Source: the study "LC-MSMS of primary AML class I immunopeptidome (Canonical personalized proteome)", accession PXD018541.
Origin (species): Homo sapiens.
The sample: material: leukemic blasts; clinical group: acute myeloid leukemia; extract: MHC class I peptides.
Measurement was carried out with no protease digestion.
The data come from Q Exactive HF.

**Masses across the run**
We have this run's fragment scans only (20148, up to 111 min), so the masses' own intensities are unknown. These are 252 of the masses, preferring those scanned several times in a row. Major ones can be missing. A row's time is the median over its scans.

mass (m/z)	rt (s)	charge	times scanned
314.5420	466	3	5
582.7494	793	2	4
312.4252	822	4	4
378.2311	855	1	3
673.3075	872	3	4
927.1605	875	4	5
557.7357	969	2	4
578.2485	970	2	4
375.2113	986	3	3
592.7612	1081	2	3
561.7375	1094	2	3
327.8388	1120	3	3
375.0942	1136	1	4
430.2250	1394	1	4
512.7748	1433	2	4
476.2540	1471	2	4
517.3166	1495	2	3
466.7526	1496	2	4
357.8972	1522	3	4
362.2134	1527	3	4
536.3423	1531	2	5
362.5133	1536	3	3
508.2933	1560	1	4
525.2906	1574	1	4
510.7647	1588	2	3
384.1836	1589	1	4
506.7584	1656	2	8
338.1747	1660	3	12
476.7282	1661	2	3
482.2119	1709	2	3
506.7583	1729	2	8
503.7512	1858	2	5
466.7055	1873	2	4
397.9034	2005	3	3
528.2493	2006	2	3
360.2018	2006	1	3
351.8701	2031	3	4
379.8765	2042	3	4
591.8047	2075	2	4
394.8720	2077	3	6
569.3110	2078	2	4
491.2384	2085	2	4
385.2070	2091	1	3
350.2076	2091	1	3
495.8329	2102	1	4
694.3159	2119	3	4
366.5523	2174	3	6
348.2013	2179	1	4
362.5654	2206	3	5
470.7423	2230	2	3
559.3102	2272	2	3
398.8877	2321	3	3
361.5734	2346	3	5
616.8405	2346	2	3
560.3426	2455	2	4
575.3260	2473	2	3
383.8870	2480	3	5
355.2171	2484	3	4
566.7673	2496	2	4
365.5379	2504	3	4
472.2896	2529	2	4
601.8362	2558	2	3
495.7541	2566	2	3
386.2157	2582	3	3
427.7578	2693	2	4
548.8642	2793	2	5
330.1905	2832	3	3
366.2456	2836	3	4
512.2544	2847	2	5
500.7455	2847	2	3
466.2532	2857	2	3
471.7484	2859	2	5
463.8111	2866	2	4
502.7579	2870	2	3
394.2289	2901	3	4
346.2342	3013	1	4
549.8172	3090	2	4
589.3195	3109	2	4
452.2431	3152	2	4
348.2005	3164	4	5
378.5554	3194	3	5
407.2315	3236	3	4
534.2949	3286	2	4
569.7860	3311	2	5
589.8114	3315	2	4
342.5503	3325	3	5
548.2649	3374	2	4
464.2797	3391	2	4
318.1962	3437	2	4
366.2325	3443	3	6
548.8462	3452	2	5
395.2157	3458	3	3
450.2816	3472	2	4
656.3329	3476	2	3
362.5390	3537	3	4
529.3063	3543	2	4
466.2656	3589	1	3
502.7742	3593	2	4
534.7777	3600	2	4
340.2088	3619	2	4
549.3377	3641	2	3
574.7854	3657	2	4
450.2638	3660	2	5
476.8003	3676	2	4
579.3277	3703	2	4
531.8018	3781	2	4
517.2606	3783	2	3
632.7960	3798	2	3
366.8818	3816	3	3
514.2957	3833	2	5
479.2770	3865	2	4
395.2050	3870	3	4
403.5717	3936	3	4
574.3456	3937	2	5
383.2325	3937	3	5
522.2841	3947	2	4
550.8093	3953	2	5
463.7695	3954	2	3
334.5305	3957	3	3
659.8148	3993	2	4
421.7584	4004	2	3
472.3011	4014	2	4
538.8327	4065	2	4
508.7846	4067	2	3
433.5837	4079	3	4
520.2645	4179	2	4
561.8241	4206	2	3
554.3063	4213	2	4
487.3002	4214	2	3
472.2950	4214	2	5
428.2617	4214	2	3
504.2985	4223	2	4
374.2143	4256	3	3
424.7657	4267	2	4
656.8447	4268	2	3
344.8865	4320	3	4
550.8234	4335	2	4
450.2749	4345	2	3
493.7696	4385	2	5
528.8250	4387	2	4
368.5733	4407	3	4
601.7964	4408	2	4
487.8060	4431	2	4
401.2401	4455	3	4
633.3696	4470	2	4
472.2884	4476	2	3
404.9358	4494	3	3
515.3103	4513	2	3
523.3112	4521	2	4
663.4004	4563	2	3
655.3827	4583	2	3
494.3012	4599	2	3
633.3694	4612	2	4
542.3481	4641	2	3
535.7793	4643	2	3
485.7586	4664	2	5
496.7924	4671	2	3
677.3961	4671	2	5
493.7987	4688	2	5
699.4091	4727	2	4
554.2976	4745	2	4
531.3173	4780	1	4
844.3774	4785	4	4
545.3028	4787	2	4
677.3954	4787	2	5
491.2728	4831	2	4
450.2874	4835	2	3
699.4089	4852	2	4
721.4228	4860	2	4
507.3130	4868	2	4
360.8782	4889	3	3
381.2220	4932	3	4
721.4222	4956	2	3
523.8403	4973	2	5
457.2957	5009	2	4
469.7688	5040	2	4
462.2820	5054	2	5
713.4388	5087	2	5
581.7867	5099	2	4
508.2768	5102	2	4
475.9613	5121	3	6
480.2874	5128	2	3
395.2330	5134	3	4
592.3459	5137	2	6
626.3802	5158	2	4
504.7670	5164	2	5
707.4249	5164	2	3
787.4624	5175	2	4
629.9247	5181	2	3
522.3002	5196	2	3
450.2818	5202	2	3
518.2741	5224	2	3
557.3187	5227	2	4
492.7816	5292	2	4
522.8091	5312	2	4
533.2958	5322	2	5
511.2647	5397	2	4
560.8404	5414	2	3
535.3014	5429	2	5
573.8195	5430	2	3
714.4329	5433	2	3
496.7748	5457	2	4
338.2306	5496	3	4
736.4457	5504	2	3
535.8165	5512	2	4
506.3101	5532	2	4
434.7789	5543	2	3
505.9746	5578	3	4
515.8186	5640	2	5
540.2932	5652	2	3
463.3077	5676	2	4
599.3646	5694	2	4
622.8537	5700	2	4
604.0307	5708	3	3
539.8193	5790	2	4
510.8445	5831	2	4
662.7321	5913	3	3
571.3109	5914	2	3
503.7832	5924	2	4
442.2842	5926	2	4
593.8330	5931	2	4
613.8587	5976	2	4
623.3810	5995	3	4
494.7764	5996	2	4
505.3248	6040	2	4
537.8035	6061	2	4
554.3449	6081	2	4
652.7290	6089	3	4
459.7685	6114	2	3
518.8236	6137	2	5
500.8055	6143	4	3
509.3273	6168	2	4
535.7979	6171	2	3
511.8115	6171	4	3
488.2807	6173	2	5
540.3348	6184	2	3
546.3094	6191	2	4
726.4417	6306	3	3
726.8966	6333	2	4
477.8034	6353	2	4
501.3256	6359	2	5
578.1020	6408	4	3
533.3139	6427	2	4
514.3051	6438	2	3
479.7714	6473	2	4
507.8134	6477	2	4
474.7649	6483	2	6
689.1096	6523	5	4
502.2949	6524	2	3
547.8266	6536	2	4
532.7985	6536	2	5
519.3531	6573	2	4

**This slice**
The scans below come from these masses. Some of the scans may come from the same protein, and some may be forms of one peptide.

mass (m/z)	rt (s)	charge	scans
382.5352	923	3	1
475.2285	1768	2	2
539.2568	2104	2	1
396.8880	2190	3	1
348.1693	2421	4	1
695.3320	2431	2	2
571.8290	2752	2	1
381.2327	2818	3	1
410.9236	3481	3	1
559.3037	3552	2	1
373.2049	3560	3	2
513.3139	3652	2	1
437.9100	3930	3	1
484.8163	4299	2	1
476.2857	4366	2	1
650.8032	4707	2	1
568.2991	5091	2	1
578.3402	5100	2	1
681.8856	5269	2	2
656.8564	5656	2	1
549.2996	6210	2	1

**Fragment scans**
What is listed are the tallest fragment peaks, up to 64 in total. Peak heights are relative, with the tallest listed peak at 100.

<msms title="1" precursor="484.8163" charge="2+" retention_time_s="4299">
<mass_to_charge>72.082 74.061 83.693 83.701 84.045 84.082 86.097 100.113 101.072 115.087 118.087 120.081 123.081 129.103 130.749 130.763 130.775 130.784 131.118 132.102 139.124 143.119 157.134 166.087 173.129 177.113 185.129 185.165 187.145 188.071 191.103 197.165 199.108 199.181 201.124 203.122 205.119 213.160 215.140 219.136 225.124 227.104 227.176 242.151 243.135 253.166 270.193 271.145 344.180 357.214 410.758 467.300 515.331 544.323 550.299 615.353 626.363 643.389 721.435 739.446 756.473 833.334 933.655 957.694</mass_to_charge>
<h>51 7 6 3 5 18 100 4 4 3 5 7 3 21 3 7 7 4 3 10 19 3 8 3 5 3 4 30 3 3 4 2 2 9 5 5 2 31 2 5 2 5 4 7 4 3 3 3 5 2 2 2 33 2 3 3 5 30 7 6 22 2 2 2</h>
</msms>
ID: VLIQGAIRV
Estimated confidence: 50%
Not ruled out: VIIQNLRI - 40%
More than one sequence is compatible with the scan.
What each peak is, assuming the first:
  72.082 immonium V
  84.045 immonium Q-NH3
  86.097 immonium L/I
  101.072 immonium Q
  118.087 y1
  157.134 int. AI-CO
  185.129 int. AI
  185.165 a2
  199.181 int. LI-CO
  213.160 b2
  227.176 int. LI
  242.151 int. IQ
  270.193 int. IR
  515.331 y5
  626.363 y6-NH3
  643.389 y6
  739.446 y7-NH3
  756.473 y7

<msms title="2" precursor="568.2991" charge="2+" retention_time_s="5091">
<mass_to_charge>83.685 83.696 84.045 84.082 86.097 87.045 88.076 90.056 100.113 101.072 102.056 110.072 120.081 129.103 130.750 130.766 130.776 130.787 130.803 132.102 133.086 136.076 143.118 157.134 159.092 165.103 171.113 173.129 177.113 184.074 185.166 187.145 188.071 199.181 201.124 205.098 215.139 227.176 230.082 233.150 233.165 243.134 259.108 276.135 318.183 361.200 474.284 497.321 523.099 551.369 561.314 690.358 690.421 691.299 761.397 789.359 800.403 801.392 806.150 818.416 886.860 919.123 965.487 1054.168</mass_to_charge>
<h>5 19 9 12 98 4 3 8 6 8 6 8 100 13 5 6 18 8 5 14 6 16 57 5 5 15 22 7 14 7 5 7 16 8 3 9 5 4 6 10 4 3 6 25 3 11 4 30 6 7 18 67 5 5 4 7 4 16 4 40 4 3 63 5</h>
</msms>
ID: AVFQESIRW
Estimated confidence: 99%
Not ruled out: nothing close
What each peak is:
  84.045 immonium E-H2O
  86.097 immonium L/I
  101.072 immonium Q
  102.056 immonium E
  120.081 immonium F
  143.118 a2
  159.092 immonium W
  171.113 b2
  173.129 int. SI-CO
  201.124 int. SI
  205.098 y1
  276.135 int. FQ
  318.183 b3
  361.200 y2
  474.284 y3
  561.314 y4
  690.358 y5
  800.403 y6-H2O
  801.392 y6-NH3
  818.416 y6
  965.487 y7

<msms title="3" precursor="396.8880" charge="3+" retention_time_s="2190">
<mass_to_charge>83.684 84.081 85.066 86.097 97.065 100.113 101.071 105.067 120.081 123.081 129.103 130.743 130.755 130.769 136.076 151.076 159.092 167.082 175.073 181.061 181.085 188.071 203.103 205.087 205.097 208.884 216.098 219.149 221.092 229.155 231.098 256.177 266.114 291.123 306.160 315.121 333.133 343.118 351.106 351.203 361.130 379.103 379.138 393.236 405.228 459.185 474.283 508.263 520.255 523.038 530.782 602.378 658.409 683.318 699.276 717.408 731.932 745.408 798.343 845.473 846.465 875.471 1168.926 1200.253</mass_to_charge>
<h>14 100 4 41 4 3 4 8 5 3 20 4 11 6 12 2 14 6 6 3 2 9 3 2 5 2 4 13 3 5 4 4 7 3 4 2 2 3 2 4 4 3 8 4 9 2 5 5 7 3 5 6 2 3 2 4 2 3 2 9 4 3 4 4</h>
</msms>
ID: KSQQDKRLW
Estimated confidence: 99%
Not ruled out: nothing close
What each peak is:
  84.081 immonium K-NH3
  86.097 immonium L/I
  101.071 immonium Q
  159.092 immonium W
  205.097 y1
  474.283 y3
  530.782 y8++
  602.378 y4
  717.408 y5
  845.473 y6
Another precursor seems to contribute: RVHDYDMRV [z=3] - b2 256.177, b3 393.236, y3 405.228, b4 508.263, y4 520.255, y5 683.318, y6 798.343

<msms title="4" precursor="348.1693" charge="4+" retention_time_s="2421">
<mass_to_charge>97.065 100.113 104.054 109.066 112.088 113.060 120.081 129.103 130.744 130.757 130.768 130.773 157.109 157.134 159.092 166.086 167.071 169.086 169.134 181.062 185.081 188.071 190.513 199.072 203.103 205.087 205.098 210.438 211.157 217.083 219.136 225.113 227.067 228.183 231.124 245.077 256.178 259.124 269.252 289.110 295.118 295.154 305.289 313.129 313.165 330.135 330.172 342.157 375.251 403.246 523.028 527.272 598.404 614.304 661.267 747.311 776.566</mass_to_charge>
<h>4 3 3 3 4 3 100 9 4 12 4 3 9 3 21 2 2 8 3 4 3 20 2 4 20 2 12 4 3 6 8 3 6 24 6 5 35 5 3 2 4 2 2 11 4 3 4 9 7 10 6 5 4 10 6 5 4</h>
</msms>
ID: RVFEDESGKHW
Estimated confidence: 99%
Not ruled out: nothing close
What each peak is:
  112.088 immonium R-NH3
  120.081 immonium F
  159.092 immonium W
  199.072 int. ES-H2O
  205.098 y1
  217.083 int. ES
  227.067 int. ED-H2O
  228.183 a2
  245.077 int. ED
  256.178 b2
  342.157 y2
  375.251 a3
  403.246 b3
  527.272 y4
  614.304 y5

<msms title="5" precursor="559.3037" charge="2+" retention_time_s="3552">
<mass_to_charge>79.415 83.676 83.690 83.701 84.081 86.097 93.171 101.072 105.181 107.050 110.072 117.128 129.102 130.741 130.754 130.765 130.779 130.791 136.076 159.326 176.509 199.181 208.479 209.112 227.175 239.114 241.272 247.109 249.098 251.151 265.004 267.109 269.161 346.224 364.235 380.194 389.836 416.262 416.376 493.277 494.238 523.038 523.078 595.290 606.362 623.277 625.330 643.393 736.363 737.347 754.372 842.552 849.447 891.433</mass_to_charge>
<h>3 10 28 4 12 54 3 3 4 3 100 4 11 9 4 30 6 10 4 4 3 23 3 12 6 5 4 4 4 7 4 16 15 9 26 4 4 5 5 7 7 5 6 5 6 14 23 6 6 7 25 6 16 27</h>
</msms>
ID: LLHEIENHL
Estimated confidence: 99%
Not ruled out: nothing close
What each peak is:
  86.097 immonium L/I
  110.072 immonium H
  199.181 a2
  227.175 b2
  239.114 int. HE-CO
  249.098 int. HE-H2O
  251.151 y2-H2O
  267.109 int. HE
  269.161 y2
  346.224 b3-H2O
  364.235 b3
  380.194 int. LHE
  493.277 b4
  494.238 y4-H2O
  606.362 b5
  625.330 y5
  736.363 y6-H2O
  737.347 y6-NH3
  754.372 y6
  849.447 b7
  891.433 y7

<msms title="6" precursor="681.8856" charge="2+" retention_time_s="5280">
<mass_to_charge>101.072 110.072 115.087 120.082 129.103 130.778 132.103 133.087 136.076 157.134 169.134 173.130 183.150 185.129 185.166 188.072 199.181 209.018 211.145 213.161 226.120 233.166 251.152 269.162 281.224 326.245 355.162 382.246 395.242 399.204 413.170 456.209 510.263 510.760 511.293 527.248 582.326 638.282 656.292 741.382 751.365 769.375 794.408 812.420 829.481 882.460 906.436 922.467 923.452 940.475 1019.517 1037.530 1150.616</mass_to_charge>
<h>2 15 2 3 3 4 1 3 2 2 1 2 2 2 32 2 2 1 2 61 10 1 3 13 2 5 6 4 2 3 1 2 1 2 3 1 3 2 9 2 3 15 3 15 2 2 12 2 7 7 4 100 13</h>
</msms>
ID: VLLPQETAEIHL
Estimated confidence: 99%
Not ruled out: nothing close
What each peak is:
  101.072 immonium Q
  110.072 immonium H
  132.103 y1
  183.150 int. LP-CO
  185.166 a2
  211.145 int. LP
  213.161 b2
  226.120 int. PQ
  251.152 y2-H2O
  269.162 y2
  326.245 b3
  355.162 int. PQE
  382.246 y3
  456.209 int. PQET
  510.263 y9-H2O++
  510.760 y9-NH3++
  511.293 y4
  527.248 int. PQETA
  582.326 y5
  656.292 int. PQETAE
  794.408 y7-H2O
  812.420 y7
  922.467 y8-H2O
  923.452 y8-NH3
  940.475 y8
  1019.517 y9-H2O
  1037.530 y9
  1150.616 y10

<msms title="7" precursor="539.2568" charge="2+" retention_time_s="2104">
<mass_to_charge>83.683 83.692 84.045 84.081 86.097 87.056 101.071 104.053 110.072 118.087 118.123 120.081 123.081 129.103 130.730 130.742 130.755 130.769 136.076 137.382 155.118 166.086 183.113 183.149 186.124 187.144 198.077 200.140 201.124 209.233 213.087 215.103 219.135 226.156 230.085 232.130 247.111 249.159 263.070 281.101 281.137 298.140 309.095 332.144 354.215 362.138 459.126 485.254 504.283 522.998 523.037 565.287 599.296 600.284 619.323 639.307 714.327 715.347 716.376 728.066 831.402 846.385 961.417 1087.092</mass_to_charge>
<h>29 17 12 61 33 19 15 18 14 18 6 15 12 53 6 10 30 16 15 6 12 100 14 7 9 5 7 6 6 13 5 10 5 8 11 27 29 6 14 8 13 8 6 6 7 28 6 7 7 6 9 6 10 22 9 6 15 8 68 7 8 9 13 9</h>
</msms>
ID: VM(+15.99)DPKQMNV
Estimated confidence: 99%
Not ruled out: nothing close
What each peak is:
  84.045 immonium Q-NH3
  84.081 immonium K-NH3
  87.056 immonium N
  101.071 immonium Q
  104.053 immonium M
  118.087 y1
  183.113 b2-CH4SO
  215.103 y2-NH3
  232.130 y2
  247.111 b2
  298.140 b3-CH4SO
  354.215 int. PKQ
  362.138 b3
  485.254 int. PKQM
  599.296 int. PKQMN
  619.323 y5
  715.347 b6
  716.376 y6
  831.402 y7
  846.385 b7
  961.417 y8-NH3

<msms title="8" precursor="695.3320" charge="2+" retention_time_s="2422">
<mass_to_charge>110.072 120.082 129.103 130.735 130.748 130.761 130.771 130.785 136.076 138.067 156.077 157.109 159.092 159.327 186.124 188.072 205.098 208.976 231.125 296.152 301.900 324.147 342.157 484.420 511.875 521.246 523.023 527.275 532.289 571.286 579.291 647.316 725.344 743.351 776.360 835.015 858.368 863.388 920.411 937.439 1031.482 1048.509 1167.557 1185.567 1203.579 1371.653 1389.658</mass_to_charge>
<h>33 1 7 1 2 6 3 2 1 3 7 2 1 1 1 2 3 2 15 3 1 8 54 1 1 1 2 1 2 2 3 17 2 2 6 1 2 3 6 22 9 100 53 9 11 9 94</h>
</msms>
The same neutral mass as scan 4, in a different charge state and at about the same time. The peaks in common include scan 4's y1, y2 and y4.
ID: RVFEDESGKHW
Estimated confidence: 99%
Not ruled out: nothing close
What each peak is:
  110.072 immonium H
  120.082 immonium F
  159.092 immonium W
  186.124 int. GK
  205.098 y1
  324.147 y2-H2O
  342.157 y2
  527.275 y4
  532.289 b4
  647.316 b5
  725.344 y6-H2O
  743.351 y6
  776.360 b6
  858.368 y7
  863.388 b7
  920.411 b8
  1031.482 b9-NH3
  1048.509 b9
  1167.557 b10-H2O
  1185.567 b10
  1389.658 precursor

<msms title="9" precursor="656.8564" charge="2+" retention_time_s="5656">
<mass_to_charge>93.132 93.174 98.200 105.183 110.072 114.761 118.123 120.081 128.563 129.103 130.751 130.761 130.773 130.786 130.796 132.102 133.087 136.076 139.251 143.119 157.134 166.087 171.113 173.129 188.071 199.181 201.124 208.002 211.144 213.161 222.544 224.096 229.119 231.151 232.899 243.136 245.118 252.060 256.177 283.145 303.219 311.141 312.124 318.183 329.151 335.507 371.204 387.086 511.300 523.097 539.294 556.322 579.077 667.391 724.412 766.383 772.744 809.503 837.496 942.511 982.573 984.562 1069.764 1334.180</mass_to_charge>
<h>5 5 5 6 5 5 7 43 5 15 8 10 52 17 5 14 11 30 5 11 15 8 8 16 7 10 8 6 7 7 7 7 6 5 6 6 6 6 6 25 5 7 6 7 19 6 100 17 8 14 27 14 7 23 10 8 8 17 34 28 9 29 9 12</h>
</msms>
ID: RVDPAKGLFYF
Estimated confidence: 99%
Not ruled out: nothing close
What each peak is:
  120.081 immonium F
  136.076 immonium Y
  143.119 int. GL-CO
  166.087 y1
  171.113 int. GL
  256.177 b2
  311.141 y2-H2O
  318.183 int. GLF
  329.151 y2
  371.204 b3
  511.300 a5
  539.294 b5
  667.391 b6
  724.412 b7
  809.503 a8
  837.496 b8
  942.511 y8
  984.562 b9

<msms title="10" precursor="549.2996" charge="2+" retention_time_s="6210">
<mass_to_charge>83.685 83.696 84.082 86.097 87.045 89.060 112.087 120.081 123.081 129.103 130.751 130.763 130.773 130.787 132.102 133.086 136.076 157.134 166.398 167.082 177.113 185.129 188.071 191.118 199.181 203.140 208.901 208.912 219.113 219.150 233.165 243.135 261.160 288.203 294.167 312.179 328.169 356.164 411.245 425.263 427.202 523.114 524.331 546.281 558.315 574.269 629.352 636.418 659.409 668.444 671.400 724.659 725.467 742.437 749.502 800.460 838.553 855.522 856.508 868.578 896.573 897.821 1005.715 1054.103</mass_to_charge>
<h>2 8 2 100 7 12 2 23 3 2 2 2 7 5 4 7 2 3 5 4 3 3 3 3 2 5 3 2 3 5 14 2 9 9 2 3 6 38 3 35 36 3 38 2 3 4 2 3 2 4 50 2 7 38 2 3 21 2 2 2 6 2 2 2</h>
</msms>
ID: (-17.03)-QMLAFVHRL
Estimated confidence: 99%
Not ruled out: nothing close
What each peak is:
  86.097 immonium L/I
  112.087 immonium R-NH3
  120.081 immonium F
  132.102 y1
  157.134 int. LA-CO
  185.129 int. LA
  191.118 int. AF-CO
  219.113 int. AF
  288.203 y2
  294.167 int. HR
  328.169 a3
  356.164 b3
  425.263 y3
  427.202 b4
  524.331 y4
  574.269 b5
  671.400 y5
  742.437 y6
  855.522 y7

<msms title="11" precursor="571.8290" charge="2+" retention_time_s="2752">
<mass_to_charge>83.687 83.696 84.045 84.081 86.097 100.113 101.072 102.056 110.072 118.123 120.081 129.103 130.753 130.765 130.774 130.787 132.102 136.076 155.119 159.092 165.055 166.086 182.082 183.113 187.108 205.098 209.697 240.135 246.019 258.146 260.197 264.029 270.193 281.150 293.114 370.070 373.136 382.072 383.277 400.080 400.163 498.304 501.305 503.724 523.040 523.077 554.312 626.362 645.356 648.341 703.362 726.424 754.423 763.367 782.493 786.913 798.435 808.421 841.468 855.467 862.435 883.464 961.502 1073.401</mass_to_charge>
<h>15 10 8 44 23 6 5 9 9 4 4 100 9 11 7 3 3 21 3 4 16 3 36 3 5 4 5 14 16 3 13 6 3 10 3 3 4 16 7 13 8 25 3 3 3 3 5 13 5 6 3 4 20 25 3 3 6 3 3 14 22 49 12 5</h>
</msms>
ID: RLLDQQEKL
Estimated confidence: 99%
Not ruled out: nothing close
What each peak is:
  84.045 immonium E-H2O
  84.081 immonium K-NH3
  86.097 immonium L/I
  101.072 immonium Q
  102.056 immonium E
  132.102 y1
  260.197 y2
  270.193 b2
  383.277 b3
  498.304 b4
  626.362 b5
  645.356 y5
  726.424 a6
  754.423 b6
  855.467 y7-H2O
  883.464 b7

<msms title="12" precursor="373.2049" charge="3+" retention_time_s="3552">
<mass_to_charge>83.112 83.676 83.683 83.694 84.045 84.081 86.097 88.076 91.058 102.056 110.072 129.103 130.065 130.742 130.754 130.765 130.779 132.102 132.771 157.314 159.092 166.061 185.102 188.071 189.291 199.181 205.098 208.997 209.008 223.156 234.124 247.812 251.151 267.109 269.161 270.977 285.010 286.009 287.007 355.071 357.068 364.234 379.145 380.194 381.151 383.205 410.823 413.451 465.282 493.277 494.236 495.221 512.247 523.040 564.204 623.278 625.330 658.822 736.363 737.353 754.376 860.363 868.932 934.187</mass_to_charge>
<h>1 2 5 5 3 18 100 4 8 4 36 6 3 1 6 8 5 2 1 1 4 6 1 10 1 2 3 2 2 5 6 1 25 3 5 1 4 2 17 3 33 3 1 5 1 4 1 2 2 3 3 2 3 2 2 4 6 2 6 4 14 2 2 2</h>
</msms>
Same neutral mass as scan 5, at another charge and at about the same time. The peaks in common include that scan's b3, b4, y2, y5 and y6.
ID: LLHEIENHL
Estimated confidence: 98%
Not ruled out: nothing close
What each peak is:
  84.045 immonium E-H2O
  86.097 immonium L/I
  102.056 immonium E
  110.072 immonium H
  132.102 y1
  199.181 a2
  251.151 y2-H2O
  267.109 int. HE
  269.161 y2
  364.234 b3
  380.194 int. LHE
  381.151 int. ENH
  383.205 y3
  465.282 a4
  493.277 b4
  494.236 y4-H2O
  495.221 y4-NH3
  512.247 y4
  625.330 y5
  736.363 y6-H2O
  737.353 y6-NH3
  754.376 y6

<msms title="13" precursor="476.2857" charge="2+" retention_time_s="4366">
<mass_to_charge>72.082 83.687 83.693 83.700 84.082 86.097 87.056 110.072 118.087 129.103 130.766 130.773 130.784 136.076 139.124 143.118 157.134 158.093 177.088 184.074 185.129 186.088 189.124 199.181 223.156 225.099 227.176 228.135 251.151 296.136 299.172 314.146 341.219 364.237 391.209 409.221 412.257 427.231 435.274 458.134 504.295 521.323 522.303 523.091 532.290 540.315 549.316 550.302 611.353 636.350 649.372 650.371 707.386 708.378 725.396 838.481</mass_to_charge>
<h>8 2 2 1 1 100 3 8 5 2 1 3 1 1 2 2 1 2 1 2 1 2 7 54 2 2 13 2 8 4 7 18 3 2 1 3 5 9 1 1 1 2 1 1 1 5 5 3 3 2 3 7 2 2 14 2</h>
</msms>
ID: LLNAILHSA
Estimated confidence: 99%
Not ruled out: nothing close
What each peak is:
  86.097 immonium L/I
  87.056 immonium N
  110.072 immonium H
  157.134 int. AI-CO
  158.093 int. NA-CO
  177.088 y2
  185.129 int. AI
  186.088 int. NA
  199.181 a2
  223.156 int. LH-CO
  225.099 int. HS
  227.176 b2
  228.135 int. LN
  251.151 int. LH
  296.136 y3-H2O
  299.172 int. LNA
  314.146 y3
  341.219 b3
  364.237 int. ILH
  409.221 y4-H2O
  412.257 b4
  427.231 y4
  435.274 int. AILH
  522.303 y5-H2O
  540.315 y5
  611.353 y6
  707.386 y7-H2O
  725.396 y7
  838.481 y8

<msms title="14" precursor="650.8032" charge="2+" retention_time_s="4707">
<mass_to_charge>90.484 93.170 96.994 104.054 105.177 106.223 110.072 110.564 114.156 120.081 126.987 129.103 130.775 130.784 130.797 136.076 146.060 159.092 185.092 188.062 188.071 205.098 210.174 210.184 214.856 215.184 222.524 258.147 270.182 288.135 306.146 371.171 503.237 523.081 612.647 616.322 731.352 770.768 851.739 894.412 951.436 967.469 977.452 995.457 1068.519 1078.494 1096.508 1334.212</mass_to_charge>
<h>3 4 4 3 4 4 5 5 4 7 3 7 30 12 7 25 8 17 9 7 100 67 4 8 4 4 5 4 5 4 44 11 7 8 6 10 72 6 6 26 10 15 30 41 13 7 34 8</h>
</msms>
ID: RSMQLDYTTW
Estimated confidence: 99%
Not ruled out: nothing close
What each peak is:
  104.054 immonium M
  136.076 immonium Y
  159.092 immonium W
  205.098 y1
  288.135 y2-H2O
  306.146 y2
  503.237 b4
  616.322 b5
  731.352 b6
  894.412 b7
  967.469 a8
  977.452 b8-H2O
  995.457 b8
  1068.519 a9
  1078.494 b9-H2O
  1096.508 b9

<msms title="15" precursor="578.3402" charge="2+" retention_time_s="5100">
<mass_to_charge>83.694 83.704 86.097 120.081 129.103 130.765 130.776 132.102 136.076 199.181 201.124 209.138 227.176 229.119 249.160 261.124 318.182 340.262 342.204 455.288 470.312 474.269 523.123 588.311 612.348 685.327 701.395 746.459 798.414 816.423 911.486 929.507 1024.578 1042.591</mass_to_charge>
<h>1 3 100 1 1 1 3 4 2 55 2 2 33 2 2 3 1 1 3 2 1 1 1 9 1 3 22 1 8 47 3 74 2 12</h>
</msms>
ID: ILIDLNRGEL
Estimated confidence: 99%
Not ruled out: nothing close
What each peak is:
  86.097 immonium L/I
  132.102 y1
  199.181 a2
  201.124 int. ID-CO
  227.176 b2
  229.119 int. ID
  340.262 b3
  342.204 int. LID
  455.288 b4
  474.269 y4
  588.311 y5
  701.395 y6
  798.414 y7-H2O
  816.423 y7
  929.507 y8
  1024.578 b9
  1042.591 y9

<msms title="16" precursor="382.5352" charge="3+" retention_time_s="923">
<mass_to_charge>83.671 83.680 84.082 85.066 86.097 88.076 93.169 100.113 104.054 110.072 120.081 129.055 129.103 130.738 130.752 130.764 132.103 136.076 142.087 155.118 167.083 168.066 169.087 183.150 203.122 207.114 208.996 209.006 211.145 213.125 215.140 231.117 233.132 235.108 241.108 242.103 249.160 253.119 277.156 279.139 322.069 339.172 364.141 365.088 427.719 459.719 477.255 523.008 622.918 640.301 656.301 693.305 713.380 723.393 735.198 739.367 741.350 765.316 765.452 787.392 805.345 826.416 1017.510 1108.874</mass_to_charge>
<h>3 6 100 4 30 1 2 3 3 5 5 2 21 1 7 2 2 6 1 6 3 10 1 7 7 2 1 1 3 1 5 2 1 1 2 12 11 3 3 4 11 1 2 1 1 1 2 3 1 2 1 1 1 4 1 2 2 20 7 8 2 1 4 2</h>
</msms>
ID: KVMSQRHM(+15.99)I
Estimated confidence: 99%
Not ruled out: nothing close
What each peak is:
  84.082 immonium K-NH3
  86.097 immonium L/I
  104.054 immonium M
  110.072 immonium H
  132.103 y1
  211.145 b2-NH3
  215.140 y2-CH4SO
  279.139 y2
  427.719 y7-CH4SO++
  459.719 y7++
  713.380 b6-NH3
  723.393 y6-CH4SO
  787.392 y6
  1017.510 y8

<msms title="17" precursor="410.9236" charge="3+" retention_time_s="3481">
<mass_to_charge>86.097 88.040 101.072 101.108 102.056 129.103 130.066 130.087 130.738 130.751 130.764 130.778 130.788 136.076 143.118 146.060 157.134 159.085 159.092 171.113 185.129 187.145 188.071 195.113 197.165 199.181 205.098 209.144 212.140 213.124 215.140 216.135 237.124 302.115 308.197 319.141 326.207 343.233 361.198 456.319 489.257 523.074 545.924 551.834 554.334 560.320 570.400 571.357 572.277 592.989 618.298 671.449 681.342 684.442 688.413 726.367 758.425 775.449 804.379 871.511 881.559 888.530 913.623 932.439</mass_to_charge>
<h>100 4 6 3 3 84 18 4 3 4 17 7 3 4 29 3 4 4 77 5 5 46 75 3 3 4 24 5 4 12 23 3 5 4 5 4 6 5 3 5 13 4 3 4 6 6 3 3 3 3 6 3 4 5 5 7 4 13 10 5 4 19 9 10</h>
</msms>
ID: KTILSKKINW
Estimated confidence: 99%
Not ruled out: nothing close
What each peak is:
  86.097 immonium L/I
  101.108 a1
  159.092 immonium W
  205.098 y1
  212.140 b2-H2O
  213.124 b2-NH3
  302.115 y2-NH3
  319.141 y2
  326.207 b3-NH3
  343.233 b3
  456.319 b4
  551.834 y9++
  560.320 y4
  671.449 b6
  688.413 y5
  758.425 y6-NH3
  775.449 y6
  871.511 y7-NH3
  888.530 y7

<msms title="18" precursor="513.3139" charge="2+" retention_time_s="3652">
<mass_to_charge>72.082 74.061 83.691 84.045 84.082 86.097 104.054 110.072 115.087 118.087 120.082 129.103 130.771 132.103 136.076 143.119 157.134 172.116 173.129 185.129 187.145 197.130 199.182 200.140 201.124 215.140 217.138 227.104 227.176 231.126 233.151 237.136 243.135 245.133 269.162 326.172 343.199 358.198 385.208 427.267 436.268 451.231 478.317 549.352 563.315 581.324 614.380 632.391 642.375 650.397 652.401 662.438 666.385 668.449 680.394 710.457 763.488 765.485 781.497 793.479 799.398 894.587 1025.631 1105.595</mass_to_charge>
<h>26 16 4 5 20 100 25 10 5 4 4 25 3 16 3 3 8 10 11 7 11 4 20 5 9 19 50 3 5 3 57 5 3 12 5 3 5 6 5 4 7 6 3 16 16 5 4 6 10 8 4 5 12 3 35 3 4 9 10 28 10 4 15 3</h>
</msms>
ID: MLAKHVITL
Estimated confidence: 99%
Not ruled out: nothing close
What each peak is:
  72.082 immonium V
  74.061 immonium T
  84.082 immonium K-NH3
  86.097 immonium L/I
  104.054 immonium M
  110.072 immonium H
  132.103 y1
  157.134 int. LA-CO
  185.129 int. LA
  200.140 int. AK
  215.140 y2-H2O
  217.138 a2
  233.151 y2
  237.136 int. HV
  245.133 b2
  436.268 int. AKHV
  478.317 int. KHVI
  563.315 b5-H2O
  581.324 b5
  652.401 a6
  680.394 b6
  710.457 y6
  763.488 y7-H2O
  765.485 a7
  781.497 y7
  793.479 b7
  894.587 y8

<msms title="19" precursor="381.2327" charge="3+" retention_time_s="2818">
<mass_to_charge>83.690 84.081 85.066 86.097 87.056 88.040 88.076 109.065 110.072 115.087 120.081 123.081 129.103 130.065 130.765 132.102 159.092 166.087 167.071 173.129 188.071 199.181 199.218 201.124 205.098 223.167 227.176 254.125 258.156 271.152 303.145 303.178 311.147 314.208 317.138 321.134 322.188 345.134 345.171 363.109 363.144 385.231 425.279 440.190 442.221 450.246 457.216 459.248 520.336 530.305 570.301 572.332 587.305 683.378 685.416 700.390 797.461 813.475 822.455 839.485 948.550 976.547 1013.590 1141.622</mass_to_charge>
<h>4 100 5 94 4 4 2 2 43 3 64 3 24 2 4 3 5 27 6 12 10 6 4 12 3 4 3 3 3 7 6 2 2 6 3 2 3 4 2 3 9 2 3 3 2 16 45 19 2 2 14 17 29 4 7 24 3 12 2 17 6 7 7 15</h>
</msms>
ID: KSLILHQRF
Estimated confidence: 99%
Not ruled out: nothing close
What each peak is:
  84.081 immonium K-NH3
  86.097 immonium L/I
  110.072 immonium H
  120.081 immonium F
  166.087 y1
  173.129 int. SL-CO
  199.181 int. LI-CO
  201.124 int. SL
  227.176 int. LI
  314.208 int. SLI
  322.188 y2
  425.279 b4-NH3
  450.246 y3
  587.305 y4
  700.390 y5
  813.475 y6
  1013.590 y8
Another precursor seems to contribute: NRADLIRHF [z=3] - b2 271.152, y2 303.145, b4 457.216, y3 459.248, b5 570.301, y4 572.332, y5 685.416, b7 839.485, b8 976.547

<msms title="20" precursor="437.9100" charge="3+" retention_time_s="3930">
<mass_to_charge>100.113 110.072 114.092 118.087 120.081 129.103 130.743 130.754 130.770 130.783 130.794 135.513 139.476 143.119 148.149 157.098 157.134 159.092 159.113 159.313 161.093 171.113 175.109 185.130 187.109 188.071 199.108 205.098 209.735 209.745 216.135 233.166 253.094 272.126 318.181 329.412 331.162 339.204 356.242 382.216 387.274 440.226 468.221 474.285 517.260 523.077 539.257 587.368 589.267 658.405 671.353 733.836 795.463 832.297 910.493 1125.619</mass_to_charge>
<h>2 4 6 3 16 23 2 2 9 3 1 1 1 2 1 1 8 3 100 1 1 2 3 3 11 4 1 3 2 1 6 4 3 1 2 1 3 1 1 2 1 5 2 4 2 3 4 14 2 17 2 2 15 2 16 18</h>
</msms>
ID: SVSKDHALRLW
Estimated confidence: 99%
Not ruled out: nothing close
What each peak is:
  110.072 immonium H
  157.134 int. AL-CO
  159.092 immonium W
  159.113 a2
  185.130 int. AL
  187.109 b2
  205.098 y1
  216.135 int. SK
  253.094 int. DH
  318.181 y2
  331.162 int. SKD
  468.221 int. SKDH
  474.285 y3
  517.260 b5
  587.368 y4
  658.405 y5
  795.463 y6
  910.493 y7
  1125.619 y9

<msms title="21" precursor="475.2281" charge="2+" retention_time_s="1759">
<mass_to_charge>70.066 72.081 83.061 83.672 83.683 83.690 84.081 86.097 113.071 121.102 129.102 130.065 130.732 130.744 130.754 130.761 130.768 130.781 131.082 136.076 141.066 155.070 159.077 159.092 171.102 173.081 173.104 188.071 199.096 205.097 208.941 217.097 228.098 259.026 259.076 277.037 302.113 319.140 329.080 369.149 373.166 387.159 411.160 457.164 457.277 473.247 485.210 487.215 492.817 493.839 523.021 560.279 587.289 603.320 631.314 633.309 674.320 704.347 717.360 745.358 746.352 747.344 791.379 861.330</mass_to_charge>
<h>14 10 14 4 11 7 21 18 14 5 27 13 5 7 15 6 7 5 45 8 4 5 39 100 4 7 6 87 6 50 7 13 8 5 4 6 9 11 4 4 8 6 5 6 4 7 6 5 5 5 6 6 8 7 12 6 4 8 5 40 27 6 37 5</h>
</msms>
ID: ASSARSANW
Estimated confidence: 99%
Not ruled out: nothing close
What each peak is:
  131.082 a2
  141.066 b2-H2O
  159.077 b2
  159.092 immonium W
  205.097 y1
  228.098 b3-H2O
  302.113 y2-NH3
  319.140 y2
  473.247 b5
  560.279 b6
  603.320 a7
  631.314 b7
  633.309 y5
  704.347 y6
  717.360 a8
  745.358 b8
  791.379 y7

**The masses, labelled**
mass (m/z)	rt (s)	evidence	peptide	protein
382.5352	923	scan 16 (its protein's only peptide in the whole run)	KVMSQRHM(+15.99)I	TARDBP (rests on one peptide)
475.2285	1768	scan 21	ASSARSANW	LOXL3
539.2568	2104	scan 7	VM(+15.99)DPKQMNV	CPQ
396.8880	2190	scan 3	KSQQDKRLW	PLEKHG1
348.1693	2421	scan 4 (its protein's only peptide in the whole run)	RVFEDESGKHW	DTD1 (rests on one peptide)
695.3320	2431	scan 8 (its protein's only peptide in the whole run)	RVFEDESGKHW	DTD1 (rests on one peptide)
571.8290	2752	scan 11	RLLDQQEKL	SLC38A10
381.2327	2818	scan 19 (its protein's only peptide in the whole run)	KSLILHQRF	ZNF197 (rests on one peptide)
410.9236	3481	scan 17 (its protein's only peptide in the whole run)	KTILSKKINW	EURL (rests on one peptide)
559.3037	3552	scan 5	LLHEIENHL	PLEKHG1
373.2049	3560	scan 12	LLHEIENHL	PLEKHG1
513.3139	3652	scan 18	MLAKHVITL	MCM5
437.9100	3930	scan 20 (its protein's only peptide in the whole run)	SVSKDHALRLW	EED (rests on one peptide)
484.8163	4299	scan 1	VLIQGAIRV (uncertain)	ATF6B, if the peptide is right
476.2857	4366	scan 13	LLNAILHSA	NOL11
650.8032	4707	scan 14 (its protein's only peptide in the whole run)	RSMQLDYTTW	SPAG5 (rests on one peptide)
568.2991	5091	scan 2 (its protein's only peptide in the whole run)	AVFQESIRW	KIF2A (rests on one peptide)
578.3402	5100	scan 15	ILIDLNRGEL	PIM1
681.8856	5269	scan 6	VLLPQETAEIHL	PIM1
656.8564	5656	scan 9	RVDPAKGLFYF	SNRNP200
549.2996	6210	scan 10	(-17.03)-QMLAFVHRL	GIT2

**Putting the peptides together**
- Scans 3, 5 and 12: 2 peptides of Pleckstrin homology domain-containing family G member 1 (PLEKHG1, Q9ULL1). These scans cover residues 258-266 and 399-407 of its 1385 residues.
- Scans 6 and 15: 2 peptides of Serine/threonine-protein kinase pim-1 (PIM1, P11309). These scans cover residues 173-182 and 293-304 of its 313 residues.